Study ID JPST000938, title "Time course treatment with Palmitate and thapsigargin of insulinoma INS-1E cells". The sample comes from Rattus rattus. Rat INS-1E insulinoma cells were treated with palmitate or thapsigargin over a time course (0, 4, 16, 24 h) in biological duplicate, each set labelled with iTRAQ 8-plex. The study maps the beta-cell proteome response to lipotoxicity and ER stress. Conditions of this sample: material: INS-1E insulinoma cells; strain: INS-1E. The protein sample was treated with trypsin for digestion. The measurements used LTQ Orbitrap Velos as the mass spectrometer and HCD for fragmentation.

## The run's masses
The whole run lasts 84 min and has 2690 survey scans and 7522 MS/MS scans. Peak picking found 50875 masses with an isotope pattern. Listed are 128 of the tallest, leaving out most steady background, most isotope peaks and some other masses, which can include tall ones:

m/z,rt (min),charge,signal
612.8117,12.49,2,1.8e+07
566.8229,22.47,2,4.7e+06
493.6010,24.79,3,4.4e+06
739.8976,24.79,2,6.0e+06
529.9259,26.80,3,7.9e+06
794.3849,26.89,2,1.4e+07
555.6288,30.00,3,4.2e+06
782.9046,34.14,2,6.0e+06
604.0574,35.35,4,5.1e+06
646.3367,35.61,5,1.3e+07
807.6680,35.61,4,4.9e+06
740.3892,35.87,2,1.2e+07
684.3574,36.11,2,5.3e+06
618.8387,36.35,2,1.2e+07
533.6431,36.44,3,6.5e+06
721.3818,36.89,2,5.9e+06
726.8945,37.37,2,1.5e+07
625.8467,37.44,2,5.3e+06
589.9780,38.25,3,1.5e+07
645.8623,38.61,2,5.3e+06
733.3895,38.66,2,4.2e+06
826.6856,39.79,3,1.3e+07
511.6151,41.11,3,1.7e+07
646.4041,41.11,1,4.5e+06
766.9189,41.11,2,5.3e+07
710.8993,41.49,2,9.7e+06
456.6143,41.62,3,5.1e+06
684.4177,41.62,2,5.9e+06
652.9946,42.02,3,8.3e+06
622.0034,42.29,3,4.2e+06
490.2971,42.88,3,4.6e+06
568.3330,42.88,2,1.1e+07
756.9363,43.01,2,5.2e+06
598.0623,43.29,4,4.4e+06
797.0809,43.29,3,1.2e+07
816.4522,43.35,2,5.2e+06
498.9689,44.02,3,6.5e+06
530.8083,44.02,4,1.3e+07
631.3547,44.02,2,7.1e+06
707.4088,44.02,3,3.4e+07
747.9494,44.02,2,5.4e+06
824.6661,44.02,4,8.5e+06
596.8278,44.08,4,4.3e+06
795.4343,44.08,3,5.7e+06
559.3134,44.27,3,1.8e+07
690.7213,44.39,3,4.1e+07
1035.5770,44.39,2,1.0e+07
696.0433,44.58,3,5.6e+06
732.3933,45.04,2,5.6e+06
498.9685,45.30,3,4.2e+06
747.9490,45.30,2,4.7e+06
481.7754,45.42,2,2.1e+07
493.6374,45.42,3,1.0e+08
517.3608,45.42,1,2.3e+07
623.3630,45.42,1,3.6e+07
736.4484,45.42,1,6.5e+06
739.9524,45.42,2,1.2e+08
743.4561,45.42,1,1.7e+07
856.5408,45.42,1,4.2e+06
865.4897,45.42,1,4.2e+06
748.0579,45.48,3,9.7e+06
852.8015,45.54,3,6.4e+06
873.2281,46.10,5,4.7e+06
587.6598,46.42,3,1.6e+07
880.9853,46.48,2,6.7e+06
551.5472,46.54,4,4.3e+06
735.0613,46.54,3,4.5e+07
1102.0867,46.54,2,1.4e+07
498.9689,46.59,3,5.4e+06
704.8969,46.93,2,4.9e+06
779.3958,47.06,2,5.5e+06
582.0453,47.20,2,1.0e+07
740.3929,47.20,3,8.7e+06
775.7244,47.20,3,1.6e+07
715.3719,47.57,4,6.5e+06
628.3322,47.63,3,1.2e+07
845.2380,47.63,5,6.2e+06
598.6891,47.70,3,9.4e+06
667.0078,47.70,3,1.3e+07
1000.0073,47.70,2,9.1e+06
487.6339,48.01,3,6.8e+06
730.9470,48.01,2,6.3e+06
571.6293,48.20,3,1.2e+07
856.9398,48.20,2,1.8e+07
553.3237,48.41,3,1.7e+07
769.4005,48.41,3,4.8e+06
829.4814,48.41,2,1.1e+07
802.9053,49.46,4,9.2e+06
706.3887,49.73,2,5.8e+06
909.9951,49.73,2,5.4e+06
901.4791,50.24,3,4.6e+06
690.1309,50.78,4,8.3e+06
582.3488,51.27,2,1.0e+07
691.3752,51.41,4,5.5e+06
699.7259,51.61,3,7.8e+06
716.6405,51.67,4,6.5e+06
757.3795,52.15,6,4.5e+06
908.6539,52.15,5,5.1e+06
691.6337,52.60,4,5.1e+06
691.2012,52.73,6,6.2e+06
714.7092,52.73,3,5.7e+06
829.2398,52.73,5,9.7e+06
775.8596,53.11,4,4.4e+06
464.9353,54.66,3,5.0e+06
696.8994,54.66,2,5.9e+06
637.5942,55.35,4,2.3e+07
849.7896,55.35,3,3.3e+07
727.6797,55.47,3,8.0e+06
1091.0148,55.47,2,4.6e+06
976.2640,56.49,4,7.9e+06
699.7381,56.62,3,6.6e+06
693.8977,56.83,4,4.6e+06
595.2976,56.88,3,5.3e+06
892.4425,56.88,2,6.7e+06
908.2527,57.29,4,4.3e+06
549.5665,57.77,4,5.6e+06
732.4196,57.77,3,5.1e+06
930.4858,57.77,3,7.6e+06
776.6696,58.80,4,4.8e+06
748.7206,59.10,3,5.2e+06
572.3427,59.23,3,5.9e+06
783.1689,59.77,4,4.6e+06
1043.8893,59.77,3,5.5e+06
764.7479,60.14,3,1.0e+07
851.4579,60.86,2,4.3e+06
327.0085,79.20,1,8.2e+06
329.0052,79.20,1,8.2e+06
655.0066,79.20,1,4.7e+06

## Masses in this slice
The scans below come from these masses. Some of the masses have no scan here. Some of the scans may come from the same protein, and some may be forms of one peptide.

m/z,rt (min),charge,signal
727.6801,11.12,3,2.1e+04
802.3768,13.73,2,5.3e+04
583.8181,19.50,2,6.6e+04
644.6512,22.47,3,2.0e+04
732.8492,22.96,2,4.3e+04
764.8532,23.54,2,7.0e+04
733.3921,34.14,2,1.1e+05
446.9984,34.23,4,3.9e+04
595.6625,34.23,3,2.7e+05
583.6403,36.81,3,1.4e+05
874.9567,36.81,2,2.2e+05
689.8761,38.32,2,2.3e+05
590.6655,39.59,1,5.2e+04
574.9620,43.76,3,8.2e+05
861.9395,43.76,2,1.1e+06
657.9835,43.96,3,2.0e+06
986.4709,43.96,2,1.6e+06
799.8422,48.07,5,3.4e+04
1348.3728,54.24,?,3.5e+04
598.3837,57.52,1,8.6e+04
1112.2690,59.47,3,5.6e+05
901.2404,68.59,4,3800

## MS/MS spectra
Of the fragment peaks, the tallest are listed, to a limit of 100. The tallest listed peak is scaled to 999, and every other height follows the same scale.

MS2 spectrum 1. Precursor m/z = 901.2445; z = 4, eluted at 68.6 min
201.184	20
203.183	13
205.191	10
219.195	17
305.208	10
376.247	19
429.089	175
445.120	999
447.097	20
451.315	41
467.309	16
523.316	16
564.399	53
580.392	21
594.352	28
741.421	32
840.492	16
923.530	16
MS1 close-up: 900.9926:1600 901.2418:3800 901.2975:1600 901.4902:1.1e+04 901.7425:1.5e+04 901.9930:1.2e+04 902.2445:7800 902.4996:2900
Possible identities: no peptide assigned

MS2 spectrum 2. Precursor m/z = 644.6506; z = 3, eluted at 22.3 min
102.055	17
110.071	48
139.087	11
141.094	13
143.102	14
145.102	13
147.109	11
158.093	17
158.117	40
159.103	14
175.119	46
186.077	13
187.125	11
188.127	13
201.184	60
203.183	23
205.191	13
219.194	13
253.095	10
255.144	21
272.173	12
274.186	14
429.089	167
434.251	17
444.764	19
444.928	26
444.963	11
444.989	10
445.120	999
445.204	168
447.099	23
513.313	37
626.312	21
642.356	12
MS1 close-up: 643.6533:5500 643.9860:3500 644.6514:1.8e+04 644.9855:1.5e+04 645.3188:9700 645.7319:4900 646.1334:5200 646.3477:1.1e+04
Possible identities: unknown

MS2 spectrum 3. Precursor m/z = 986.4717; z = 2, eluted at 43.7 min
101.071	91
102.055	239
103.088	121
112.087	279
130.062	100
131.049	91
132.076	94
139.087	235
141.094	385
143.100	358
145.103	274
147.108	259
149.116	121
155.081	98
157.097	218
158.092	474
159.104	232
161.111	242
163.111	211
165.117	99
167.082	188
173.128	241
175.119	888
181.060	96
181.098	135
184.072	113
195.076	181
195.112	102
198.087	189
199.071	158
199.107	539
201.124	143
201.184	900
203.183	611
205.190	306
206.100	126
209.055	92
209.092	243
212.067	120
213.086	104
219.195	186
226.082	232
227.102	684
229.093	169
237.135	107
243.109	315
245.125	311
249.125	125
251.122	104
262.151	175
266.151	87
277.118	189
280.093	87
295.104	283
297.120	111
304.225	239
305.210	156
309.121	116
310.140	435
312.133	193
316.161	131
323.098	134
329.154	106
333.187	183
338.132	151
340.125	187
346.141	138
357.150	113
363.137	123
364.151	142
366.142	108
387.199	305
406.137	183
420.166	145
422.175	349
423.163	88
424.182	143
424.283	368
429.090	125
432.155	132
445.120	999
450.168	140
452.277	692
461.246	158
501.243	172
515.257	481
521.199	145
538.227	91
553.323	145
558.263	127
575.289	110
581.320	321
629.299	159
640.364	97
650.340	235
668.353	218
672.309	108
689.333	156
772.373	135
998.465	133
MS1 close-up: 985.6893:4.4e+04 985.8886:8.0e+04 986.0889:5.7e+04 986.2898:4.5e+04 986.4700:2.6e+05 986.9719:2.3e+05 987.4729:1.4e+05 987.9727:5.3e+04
Possible identities:
1) [iTRAQ8plex]-FESLEPEM[Oxidation]NNQASR (confidence 0.99)
Source protein: Spectrin beta chain (Sptbn1, A6JQC5, Rattus norvegicus)
Annotated peaks:
ion	m/z
imm(Q)	101.071
imm(E)	102.055
imm(R-17)	112.087
y1-17	158.092
y1	175.119
y2-17	245.125
y2	262.151
whole tag	305.210
y3-17	316.161
y3	333.187
int NNQ	357.150
a1	424.283
b1	452.277
y4	461.246
a2	553.323
y5-17	558.263
y5	575.289
b2	581.320
a3	640.364
b3-18	650.340
b3	668.353
y6-17	672.309
y6	689.333
y7-64	772.373
y9-64	998.465

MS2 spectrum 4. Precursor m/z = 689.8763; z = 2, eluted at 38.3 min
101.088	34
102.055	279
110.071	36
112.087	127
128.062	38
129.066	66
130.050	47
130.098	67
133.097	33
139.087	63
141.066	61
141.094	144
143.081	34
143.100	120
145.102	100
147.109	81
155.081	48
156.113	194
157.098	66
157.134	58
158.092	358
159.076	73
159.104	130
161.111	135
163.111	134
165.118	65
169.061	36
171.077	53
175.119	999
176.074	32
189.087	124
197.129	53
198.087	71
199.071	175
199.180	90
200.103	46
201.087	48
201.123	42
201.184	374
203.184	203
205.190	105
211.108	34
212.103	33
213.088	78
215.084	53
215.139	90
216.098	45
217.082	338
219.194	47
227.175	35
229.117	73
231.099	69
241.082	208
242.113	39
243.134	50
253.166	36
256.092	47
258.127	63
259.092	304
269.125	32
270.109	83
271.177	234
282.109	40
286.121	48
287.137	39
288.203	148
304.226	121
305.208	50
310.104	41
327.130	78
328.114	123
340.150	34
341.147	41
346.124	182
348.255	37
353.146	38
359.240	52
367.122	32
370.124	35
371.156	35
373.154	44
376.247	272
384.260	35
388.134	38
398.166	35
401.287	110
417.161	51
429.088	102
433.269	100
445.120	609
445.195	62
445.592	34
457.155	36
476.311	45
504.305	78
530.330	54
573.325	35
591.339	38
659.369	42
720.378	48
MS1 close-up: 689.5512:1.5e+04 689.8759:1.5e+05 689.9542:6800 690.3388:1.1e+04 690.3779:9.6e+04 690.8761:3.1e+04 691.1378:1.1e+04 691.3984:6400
Possible identities:
1) [iTRAQ8plex]-AGASEEELLR (confidence 0.99)
Source protein: Molybdenum cofactor biosynthesis protein 1 (Mocs1, A6JIC9, Rattus norvegicus)
Annotated peaks:
ion	m/z
imm(E)	102.055
imm(R-17)	112.087
y1-17	158.092
y1	175.119
int GAS-18	198.087
int GAS	216.098
y2-17	271.177
y2	288.203
whole tag	305.208
int SEE-18	328.114
int SEE	346.124
a1	348.255
int EEE-18	370.124
b1	376.247
y3-17	384.260
int EEE	388.134
y3	401.287
int ASEE	417.161
b2	433.269
a3	476.311
b3	504.305
y4	530.330
b4-18	573.325
b4	591.339
y5	659.369
b5	720.378

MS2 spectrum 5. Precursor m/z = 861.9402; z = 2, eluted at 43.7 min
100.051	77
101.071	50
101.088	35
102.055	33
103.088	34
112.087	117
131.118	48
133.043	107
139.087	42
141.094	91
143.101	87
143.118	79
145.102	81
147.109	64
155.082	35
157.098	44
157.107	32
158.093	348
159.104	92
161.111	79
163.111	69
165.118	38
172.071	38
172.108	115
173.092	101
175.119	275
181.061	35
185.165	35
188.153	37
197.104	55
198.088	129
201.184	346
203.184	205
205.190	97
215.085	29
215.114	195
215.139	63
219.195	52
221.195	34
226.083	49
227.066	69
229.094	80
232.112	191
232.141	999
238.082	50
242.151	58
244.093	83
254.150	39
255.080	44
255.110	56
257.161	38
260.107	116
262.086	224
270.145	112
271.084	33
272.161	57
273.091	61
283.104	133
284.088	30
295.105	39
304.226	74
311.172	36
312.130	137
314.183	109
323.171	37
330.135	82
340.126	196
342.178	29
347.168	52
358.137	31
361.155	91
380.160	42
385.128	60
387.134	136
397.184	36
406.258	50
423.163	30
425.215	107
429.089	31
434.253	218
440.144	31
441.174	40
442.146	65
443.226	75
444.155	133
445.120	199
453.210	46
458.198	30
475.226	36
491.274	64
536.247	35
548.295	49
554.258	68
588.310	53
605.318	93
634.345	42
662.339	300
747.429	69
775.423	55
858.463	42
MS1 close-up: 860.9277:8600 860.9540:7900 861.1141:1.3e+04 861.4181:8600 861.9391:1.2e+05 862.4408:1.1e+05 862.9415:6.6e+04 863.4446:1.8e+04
Possible identities:
1) [iTRAQ8plex]-EGGGGITC[Carbamidomethyl]VLQDGR (confidence 0.99)
Source protein: Oxygen-dependent coproporphyrinogen-III oxidase, mitochondrial (Cpox, Q3B7D0, Rattus norvegicus)
Annotated peaks:
ion	m/z
imm(Q)	101.071
imm(E)	102.055
imm(R-17)	112.087
imm(C(cam))	133.043
y1-18	157.107
y1-17	158.093
int GGG	172.071
y1	175.119
y2-17	215.114
int GGGG	229.094
y2	232.141
int GIT-18	254.150
int GIT	272.161
y3-17	330.135
y3	347.168
int TC[Carbamidomethyl]V	361.155
a1	406.258
b1	434.253
y4-17	458.198
y4	475.226
b2	491.274
b3	548.295
y5	588.310
b4	605.318
a5	634.345
b5	662.339
a6	747.429
b6	775.423
b7-18	858.463

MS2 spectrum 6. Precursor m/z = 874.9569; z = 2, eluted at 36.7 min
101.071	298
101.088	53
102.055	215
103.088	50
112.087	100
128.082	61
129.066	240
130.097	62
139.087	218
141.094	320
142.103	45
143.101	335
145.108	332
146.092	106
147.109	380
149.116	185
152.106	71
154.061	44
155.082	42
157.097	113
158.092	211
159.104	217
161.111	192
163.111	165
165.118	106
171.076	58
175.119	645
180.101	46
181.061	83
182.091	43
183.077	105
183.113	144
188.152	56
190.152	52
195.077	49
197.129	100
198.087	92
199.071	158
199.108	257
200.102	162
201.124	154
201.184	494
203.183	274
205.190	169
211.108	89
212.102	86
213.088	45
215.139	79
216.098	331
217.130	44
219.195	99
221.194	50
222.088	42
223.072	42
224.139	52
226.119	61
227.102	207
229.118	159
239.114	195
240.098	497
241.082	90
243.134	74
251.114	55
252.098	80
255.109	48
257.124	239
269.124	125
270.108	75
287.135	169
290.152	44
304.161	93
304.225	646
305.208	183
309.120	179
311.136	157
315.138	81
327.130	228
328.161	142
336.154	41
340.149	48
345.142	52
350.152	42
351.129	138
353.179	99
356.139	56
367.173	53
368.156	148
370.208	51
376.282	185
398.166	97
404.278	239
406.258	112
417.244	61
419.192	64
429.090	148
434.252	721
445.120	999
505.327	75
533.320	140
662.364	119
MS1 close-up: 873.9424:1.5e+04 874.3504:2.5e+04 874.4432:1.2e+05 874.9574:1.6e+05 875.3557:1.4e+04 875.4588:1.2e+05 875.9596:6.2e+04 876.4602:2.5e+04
Possible identities:
1) [iTRAQ8plex]-EVESQAQQQLER (confidence 0.90)
Source protein: Voltage-dependent L-type calcium channel subunit beta-3 (Cacnb3, P54287, Rattus norvegicus)
Annotated peaks:
ion	m/z
imm(Q)	101.071
imm(E)	102.055
imm(R-17)	112.087
y1-17	158.092
y1	175.119
y2-17	287.135
y2	304.161
whole tag	305.208
a1	406.258
y3	417.244
b1	434.252
a2	505.327
b2	533.320
b3	662.364

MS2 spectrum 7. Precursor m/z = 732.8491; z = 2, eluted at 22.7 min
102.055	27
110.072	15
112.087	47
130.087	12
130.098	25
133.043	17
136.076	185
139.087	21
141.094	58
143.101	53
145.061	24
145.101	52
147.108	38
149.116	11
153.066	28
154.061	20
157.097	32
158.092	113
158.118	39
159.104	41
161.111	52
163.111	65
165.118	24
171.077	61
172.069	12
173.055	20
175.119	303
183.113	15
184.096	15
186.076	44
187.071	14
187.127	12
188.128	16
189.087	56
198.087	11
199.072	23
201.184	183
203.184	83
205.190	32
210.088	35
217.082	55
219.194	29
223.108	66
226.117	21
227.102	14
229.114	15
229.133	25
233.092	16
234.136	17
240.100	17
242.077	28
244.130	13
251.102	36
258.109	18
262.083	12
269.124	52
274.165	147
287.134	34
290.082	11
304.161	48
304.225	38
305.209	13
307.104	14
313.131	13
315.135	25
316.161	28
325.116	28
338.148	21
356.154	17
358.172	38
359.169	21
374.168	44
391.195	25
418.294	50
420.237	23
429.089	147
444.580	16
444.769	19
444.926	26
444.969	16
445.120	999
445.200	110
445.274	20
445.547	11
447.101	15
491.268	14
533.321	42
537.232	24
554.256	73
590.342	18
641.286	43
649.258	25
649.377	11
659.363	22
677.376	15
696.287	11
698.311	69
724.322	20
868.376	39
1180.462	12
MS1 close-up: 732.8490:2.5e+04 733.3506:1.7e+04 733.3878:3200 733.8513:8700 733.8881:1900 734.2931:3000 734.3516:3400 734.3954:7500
Possible identities:
1) [iTRAQ8plex]-LDGSM[Oxidation]SYSER (confidence 0.99)
Source protein: Proliferation-associated SNF2-like protein (Hells, M0R5Q8, Rattus norvegicus)
Annotated peaks:
ion	m/z
imm(E)	102.055
imm(R-17)	112.087
imm(Y)	136.076
y1-17	158.092
y1	175.119
y2-17	287.134
y2	304.161
whole tag	305.209
y3-17	374.168
y3	391.195
b1	418.294
b2	533.321
y4-17	537.232
y4	554.256
b3	590.342
y5	641.286
a4	649.377
b4-18	659.363
b4	677.376
y6-64	724.322
y8-64	868.376

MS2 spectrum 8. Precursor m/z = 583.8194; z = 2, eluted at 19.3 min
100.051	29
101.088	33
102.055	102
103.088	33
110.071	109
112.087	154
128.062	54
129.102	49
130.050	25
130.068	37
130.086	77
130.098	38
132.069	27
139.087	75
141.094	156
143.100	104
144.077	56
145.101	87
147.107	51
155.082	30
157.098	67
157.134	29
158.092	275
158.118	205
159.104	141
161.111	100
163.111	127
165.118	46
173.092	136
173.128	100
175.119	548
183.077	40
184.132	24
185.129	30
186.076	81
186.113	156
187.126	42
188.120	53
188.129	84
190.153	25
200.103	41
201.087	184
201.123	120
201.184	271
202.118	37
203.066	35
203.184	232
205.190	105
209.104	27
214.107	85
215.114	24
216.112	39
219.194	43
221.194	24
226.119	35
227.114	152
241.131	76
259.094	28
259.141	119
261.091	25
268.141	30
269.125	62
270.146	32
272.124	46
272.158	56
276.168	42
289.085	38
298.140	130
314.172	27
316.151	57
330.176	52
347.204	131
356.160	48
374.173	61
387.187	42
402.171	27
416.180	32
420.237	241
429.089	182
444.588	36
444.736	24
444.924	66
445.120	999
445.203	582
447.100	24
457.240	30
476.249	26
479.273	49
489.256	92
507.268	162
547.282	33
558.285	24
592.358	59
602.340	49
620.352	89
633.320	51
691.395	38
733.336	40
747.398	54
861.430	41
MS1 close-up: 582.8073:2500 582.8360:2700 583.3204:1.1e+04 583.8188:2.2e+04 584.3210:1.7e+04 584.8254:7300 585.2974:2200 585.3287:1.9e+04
Possible identities:
1) [iTRAQ8plex]-DSLAEATR (confidence 0.99)
Source protein: Rho family-interacting cell polarization regulator 1 (Ripor1, Q4FZU8, Rattus norvegicus)
Annotated peaks:
ion	m/z
imm(E)	102.055
imm(R-17)	112.087
y1-17	158.092
y1	175.119
y2-17	259.141
int AEA	272.124
int SLA	272.158
y2	276.168
int LAE	314.172
y3-17	330.176
y3	347.204
b1	420.237
y4	476.249
a2	479.273
b2-18	489.256
b2	507.268
y5	547.282
a3	592.358
b3-18	602.340
b3	620.352
b4	691.395
y7	747.398

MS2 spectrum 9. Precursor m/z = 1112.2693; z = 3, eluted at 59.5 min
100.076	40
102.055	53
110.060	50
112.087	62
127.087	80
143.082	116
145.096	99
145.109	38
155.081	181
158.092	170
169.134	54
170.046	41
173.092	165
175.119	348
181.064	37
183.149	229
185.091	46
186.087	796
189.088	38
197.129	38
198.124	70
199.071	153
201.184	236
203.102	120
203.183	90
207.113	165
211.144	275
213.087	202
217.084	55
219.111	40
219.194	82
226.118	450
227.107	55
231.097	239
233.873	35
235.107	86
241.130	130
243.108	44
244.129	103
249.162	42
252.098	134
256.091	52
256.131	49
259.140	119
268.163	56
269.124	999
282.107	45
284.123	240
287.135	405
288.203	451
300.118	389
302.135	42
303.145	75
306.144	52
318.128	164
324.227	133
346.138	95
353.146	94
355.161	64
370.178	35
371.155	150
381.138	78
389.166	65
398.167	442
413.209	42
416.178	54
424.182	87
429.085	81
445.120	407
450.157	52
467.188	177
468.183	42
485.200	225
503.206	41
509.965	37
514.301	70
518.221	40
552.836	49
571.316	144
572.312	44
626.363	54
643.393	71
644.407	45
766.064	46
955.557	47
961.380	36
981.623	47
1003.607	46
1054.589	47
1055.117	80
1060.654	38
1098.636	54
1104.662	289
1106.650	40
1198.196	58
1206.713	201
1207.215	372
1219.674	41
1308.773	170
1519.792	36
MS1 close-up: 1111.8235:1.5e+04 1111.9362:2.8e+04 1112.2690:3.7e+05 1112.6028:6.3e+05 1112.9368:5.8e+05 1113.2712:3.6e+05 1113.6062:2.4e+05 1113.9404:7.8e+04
Possible identities: no reliable match

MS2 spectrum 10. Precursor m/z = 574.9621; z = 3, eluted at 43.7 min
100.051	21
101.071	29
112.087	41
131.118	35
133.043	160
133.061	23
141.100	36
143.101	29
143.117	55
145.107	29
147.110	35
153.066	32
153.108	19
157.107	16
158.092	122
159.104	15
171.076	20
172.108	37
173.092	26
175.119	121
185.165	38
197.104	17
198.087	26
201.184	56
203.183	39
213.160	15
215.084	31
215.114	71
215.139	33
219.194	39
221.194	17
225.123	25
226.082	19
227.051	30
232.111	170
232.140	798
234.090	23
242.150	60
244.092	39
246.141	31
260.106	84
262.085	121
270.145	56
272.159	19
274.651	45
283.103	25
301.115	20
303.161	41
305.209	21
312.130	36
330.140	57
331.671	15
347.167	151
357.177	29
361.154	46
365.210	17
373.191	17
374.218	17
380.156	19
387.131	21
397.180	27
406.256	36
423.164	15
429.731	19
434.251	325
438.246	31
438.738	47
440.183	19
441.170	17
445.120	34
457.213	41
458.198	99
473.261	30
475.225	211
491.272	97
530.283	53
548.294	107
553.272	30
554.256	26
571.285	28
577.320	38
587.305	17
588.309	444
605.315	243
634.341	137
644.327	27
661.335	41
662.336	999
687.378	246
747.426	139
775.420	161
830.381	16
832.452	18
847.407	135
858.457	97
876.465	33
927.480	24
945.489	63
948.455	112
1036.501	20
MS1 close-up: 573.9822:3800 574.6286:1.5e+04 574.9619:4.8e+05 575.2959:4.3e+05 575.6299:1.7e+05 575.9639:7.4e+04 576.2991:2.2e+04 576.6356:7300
Same neutral mass as scan 5, in a different charge state and at about the same time. Recurring here: scan 5's b4, b5, b6, y1, y2, y3, y4 and y5.
Possible identities:
1) [iTRAQ8plex]-EGGGGITC[Carbamidomethyl]VLQDGR (confidence 0.99)
Source protein: Oxygen-dependent coproporphyrinogen-III oxidase, mitochondrial (Cpox, Q3B7D0, Rattus norvegicus)
Annotated peaks:
ion	m/z
imm(Q)	101.071
imm(R-17)	112.087
imm(C(cam))	133.043
y1-18	157.107
y1-17	158.092
y1	175.119
int VL-28	185.165
int VL	213.160
y2-17	215.114
int IT	215.139
int C[Carbamidomethyl]V-28	232.111
y2	232.140
int TC[Carbamidomethyl]-28	234.090
int LQ	242.150
int QD	244.092
int C[Carbamidomethyl]V	260.106
int TC[Carbamidomethyl]	262.085
int GIT	272.159
int QDG	301.115
whole tag	305.209
y3-17	330.140
y3	347.167
int LQD	357.177
int TC[Carbamidomethyl]V	361.154
int C[Carbamidomethyl]VL	373.191
a1	406.256
b1	434.251
y4-18	457.213
y4-17	458.198
b2-18	473.261
y4	475.225
b2	491.272
b3-18	530.283
b3	548.294
y5-17	571.285
a4	577.320
b4-18	587.305
y5	588.309
b4	605.315
a5	634.341
b5-18	644.327
b5	662.336
y6	687.378
a6	747.426
b6	775.420
y7-17	830.381
y7	847.407
b7-18	858.457
b7	876.465
y8	948.455
b8	1036.501

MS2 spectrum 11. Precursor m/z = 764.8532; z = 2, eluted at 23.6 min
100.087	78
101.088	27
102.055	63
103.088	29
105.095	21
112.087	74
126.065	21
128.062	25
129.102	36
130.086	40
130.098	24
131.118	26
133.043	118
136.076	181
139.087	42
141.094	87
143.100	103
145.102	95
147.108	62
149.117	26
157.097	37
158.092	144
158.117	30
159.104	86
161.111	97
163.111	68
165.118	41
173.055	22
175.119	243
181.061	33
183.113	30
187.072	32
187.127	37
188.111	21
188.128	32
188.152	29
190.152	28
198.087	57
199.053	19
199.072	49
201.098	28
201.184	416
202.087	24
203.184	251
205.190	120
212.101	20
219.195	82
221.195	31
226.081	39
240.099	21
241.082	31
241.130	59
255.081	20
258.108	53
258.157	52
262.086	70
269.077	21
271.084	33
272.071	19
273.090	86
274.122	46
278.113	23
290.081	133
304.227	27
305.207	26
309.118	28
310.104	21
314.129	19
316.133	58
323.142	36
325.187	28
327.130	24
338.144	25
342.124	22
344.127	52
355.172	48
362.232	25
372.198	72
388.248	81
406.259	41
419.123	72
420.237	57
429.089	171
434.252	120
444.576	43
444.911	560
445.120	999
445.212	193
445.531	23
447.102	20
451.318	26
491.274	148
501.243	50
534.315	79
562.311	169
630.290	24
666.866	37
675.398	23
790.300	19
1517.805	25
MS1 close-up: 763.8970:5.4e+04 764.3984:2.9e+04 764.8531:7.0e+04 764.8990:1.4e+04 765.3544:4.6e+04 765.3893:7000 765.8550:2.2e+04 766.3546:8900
Possible identities: no peptide assigned

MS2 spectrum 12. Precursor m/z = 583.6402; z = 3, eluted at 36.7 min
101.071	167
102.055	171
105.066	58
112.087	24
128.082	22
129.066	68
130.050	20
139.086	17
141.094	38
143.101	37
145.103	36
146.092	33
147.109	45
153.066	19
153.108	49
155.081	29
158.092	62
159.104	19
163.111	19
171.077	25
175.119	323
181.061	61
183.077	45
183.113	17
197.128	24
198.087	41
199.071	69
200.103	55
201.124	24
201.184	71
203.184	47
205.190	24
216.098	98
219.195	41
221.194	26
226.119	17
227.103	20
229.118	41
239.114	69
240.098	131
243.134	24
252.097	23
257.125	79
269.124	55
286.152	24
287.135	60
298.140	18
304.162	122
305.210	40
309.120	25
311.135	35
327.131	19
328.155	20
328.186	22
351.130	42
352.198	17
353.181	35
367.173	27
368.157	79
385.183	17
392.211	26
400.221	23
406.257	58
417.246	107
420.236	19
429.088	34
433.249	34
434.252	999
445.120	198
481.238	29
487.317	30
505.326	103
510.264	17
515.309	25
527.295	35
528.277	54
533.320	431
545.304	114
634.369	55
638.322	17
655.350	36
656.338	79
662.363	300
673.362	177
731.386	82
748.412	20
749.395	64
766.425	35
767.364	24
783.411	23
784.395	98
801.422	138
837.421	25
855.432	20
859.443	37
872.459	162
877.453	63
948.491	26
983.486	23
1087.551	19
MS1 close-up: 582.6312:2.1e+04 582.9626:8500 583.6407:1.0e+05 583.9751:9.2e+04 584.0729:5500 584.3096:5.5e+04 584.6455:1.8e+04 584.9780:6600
The same neutral mass as scan 6, at another charge and at about the same time. Recurring here: that scan's b1, b2, b3, y1, y2 and y3.
Possible identities:
1) [iTRAQ8plex]-EVESQAQQQLER (confidence 0.99)
Source protein: Voltage-dependent L-type calcium channel subunit beta-3 (Cacnb3, P54287, Rattus norvegicus)
Annotated peaks:
ion	m/z
imm(Q)	101.071
imm(E)	102.055
imm(R-17)	112.087
y1-17	158.092
y1	175.119
int SQ-18	198.087
int QA	200.103
int VE-28	201.124
int SQ	216.098
int VE	229.118
int LE	243.134
int QQ	257.125
y2-18	286.152
y2-17	287.135
y2	304.162
whole tag	305.210
int QQQ	385.183
y6-18^2+	392.211
y3-17	400.221
a1	406.257
y3	417.246
b1	434.252
a2	505.326
b2-18	515.309
y4-18	527.295
y4-17	528.277
b2	533.320
y4	545.304
a3	634.369
y5-18	655.350
y5-17	656.338
b3	662.363
y5	673.362
b4-18	731.386
b4	749.395
y6-18	783.411
y6-17	784.395
y6	801.422
y7-17	855.432
b5-18	859.443
y7	872.459
b5	877.453
b6	948.491
y8-17	983.486
y9	1087.551

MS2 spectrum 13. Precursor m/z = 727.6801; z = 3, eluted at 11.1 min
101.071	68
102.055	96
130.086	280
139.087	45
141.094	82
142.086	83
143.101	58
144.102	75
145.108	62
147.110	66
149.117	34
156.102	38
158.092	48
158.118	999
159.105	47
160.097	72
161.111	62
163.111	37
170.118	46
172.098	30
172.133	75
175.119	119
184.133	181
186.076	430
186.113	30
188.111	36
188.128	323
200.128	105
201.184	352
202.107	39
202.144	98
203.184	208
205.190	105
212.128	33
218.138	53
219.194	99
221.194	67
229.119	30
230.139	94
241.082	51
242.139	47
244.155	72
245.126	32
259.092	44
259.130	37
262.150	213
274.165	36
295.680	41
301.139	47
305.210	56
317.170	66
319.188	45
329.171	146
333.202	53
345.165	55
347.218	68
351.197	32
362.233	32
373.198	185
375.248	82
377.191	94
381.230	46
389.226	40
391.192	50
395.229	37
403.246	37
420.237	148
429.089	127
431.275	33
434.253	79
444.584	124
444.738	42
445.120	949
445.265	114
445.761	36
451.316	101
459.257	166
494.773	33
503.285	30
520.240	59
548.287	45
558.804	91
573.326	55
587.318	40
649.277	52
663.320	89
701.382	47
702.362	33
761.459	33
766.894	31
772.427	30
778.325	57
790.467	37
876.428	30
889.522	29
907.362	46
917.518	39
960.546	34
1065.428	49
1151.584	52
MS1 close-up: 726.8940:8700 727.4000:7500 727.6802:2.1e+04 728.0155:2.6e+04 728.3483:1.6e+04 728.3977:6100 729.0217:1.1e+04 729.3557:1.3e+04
Possible identities:
1) [iTRAQ8plex]-ERQAQAQGTEEEEESR (confidence 0.99)
Source protein: DnaJ homolog subfamily C member 17 (Dnajc17, D3ZSC8, Rattus norvegicus)
Annotated peaks:
ion	m/z
imm(Q)	101.071
imm(E)	102.055
y1-17	158.092
y1	175.119
y2-17	245.126
y2	262.150
b2^2+	295.680
whole tag	305.210
b3-17^2+	351.197
y3	391.192
b4^2+	395.229
b1	434.253
b5^2+	459.257
b6^2+	494.773
y4	520.240
b7^2+	558.804
b2-17	573.326
b8^2+	587.318
y5	649.277
b3-17	701.382
b10^2+	702.362
b11^2+	766.894
b4-17	772.427
y6	778.325
a5	889.522
y7	907.362
b5	917.518
y9	1065.428

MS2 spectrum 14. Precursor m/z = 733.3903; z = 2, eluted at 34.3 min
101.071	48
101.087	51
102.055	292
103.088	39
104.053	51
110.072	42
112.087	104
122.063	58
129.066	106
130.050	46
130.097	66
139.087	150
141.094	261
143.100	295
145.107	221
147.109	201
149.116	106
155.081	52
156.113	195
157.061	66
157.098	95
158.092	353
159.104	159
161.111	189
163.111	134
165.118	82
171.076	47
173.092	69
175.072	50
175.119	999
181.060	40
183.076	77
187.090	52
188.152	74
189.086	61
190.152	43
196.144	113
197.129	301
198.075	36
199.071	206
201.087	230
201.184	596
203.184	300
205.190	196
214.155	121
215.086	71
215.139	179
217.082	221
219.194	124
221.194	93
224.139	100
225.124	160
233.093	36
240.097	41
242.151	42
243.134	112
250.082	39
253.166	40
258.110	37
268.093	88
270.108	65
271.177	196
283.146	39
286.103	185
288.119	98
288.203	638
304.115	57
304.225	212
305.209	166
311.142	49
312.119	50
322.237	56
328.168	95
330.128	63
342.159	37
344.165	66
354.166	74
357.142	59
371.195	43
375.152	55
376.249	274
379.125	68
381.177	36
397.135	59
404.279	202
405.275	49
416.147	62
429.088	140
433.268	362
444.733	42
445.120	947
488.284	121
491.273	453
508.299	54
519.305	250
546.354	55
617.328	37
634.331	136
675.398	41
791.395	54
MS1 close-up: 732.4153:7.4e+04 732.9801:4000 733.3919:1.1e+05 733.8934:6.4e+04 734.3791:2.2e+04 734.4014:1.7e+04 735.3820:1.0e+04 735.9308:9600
Possible identities:
1) [iTRAQ8plex]-QLESSEAEIR (confidence 0.99)
Source protein: Ras association domain family member 8 (Rassf8, D4AAU5, Rattus norvegicus)
Annotated peaks:
ion	m/z
imm(Q)	101.071
imm(E)	102.055
imm(R-17)	112.087
y1-17	158.092
y1	175.119
int SEA-18	270.108
y2-17	271.177
int ESS-18	286.103
int SEA	288.119
y2	288.203
int ESS	304.115
whole tag	305.209
int EAE-18	312.119
int EAE	330.128
y6-17^2+	344.165
int SSEA	375.152
a1	405.275
b1	433.268
y4	488.284
b2	546.354
y5	617.328
b3	675.398
y7	791.395

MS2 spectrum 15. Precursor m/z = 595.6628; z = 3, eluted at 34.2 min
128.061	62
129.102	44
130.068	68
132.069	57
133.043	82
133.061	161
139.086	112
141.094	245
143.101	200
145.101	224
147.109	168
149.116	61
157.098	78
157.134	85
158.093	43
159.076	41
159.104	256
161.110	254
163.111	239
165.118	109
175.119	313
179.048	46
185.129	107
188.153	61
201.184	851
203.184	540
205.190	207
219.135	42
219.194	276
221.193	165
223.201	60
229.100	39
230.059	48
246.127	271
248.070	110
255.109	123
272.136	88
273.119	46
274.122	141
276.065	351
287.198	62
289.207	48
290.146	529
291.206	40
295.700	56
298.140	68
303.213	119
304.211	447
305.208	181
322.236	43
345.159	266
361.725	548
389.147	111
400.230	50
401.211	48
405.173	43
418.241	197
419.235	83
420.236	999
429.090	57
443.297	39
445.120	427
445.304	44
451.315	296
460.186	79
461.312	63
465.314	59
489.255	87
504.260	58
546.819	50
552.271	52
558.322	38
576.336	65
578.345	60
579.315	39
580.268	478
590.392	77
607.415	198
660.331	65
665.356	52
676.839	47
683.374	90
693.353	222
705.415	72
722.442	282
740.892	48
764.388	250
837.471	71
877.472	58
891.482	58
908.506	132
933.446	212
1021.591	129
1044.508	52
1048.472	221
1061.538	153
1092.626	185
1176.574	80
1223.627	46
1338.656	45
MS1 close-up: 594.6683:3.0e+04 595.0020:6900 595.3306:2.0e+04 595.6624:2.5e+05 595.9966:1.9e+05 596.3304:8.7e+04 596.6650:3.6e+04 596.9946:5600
Possible identities:
1) [iTRAQ8plex]-N[Deamidated]C[Carbamidomethyl]LALADDRK[iTRAQ8plex] (confidence 0.99)
Source protein: Core histone macro-H2A.1 (Macroh2a1, Q02874, Rattus norvegicus)
Annotated peaks:
ion	m/z
imm(C(cam))	133.043
y2-17^2+	295.700
y2^2+	304.211
whole tag	305.208
int C[Carbamidomethyl]LA	345.159
y3^2+	361.725
y4^2+	419.235
b1	420.236
y1	451.315
y7^2+	546.819
a2	552.271
b2	580.268
y2-17	590.392
y2	607.415
a3	665.356
y9^2+	683.374
b3	693.353
y3-17	705.415
y3	722.442
b4	764.388
y4	837.471
b5	877.472
y5-17	891.482
y5	908.506
y6	1021.591
y7	1092.626

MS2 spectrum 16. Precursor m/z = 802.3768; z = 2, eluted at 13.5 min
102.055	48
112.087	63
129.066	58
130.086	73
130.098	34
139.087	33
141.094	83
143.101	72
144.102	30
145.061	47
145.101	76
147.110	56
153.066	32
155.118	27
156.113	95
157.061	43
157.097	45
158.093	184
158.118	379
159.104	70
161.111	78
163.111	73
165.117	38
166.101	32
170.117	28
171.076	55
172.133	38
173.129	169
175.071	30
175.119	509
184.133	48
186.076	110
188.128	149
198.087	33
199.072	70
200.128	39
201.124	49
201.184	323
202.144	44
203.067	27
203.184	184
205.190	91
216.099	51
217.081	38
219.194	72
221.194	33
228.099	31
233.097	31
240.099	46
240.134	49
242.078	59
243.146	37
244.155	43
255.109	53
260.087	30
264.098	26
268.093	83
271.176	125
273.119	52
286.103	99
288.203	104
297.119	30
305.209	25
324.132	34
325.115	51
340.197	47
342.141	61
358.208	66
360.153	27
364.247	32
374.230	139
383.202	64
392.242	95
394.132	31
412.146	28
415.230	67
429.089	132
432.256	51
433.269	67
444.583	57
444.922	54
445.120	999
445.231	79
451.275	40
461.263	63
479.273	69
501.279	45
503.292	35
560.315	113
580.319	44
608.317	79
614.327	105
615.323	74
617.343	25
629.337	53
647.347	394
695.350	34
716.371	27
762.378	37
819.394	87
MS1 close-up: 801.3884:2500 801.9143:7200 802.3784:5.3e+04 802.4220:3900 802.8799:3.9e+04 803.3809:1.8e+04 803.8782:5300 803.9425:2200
Possible identities: unidentified

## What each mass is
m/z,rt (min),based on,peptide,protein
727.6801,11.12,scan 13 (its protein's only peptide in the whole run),[iTRAQ8plex]-ERQAQAQGTEEEEESR,Dnajc17 (rests on one peptide)
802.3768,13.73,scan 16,unlabelled,-
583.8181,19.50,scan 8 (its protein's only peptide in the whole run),[iTRAQ8plex]-DSLAEATR,Ripor1 (rests on one peptide)
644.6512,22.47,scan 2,unlabelled,-
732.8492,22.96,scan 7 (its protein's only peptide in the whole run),[iTRAQ8plex]-LDGSM[Oxidation]SYSER,Hells (rests on one peptide)
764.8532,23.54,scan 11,unlabelled,-
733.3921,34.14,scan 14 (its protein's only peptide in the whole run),[iTRAQ8plex]-QLESSEAEIR,Rassf8 (rests on one peptide)
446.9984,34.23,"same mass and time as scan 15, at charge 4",[iTRAQ8plex]-N[Deamidated]C[Carbamidomethyl]LALADDRK[iTRAQ8plex],Macroh2a1
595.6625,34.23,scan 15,[iTRAQ8plex]-N[Deamidated]C[Carbamidomethyl]LALADDRK[iTRAQ8plex],Macroh2a1
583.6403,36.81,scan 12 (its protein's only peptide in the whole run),[iTRAQ8plex]-EVESQAQQQLER,Cacnb3 (rests on one peptide)
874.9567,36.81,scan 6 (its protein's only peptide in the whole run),[iTRAQ8plex]-EVESQAQQQLER,Cacnb3 (rests on one peptide)
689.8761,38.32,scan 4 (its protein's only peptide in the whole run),[iTRAQ8plex]-AGASEEELLR,Mocs1 (rests on one peptide)
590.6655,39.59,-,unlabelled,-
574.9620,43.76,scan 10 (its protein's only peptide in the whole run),[iTRAQ8plex]-EGGGGITC[Carbamidomethyl]VLQDGR,Cpox (rests on one peptide)
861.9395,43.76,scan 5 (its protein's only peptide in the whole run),[iTRAQ8plex]-EGGGGITC[Carbamidomethyl]VLQDGR,Cpox (rests on one peptide)
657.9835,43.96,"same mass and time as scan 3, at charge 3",[iTRAQ8plex]-FESLEPEM[Oxidation]NNQASR,Sptbn1
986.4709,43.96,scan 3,[iTRAQ8plex]-FESLEPEM[Oxidation]NNQASR,Sptbn1
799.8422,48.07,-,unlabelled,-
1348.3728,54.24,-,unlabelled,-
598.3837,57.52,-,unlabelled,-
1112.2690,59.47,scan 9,unlabelled,-
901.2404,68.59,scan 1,unlabelled,-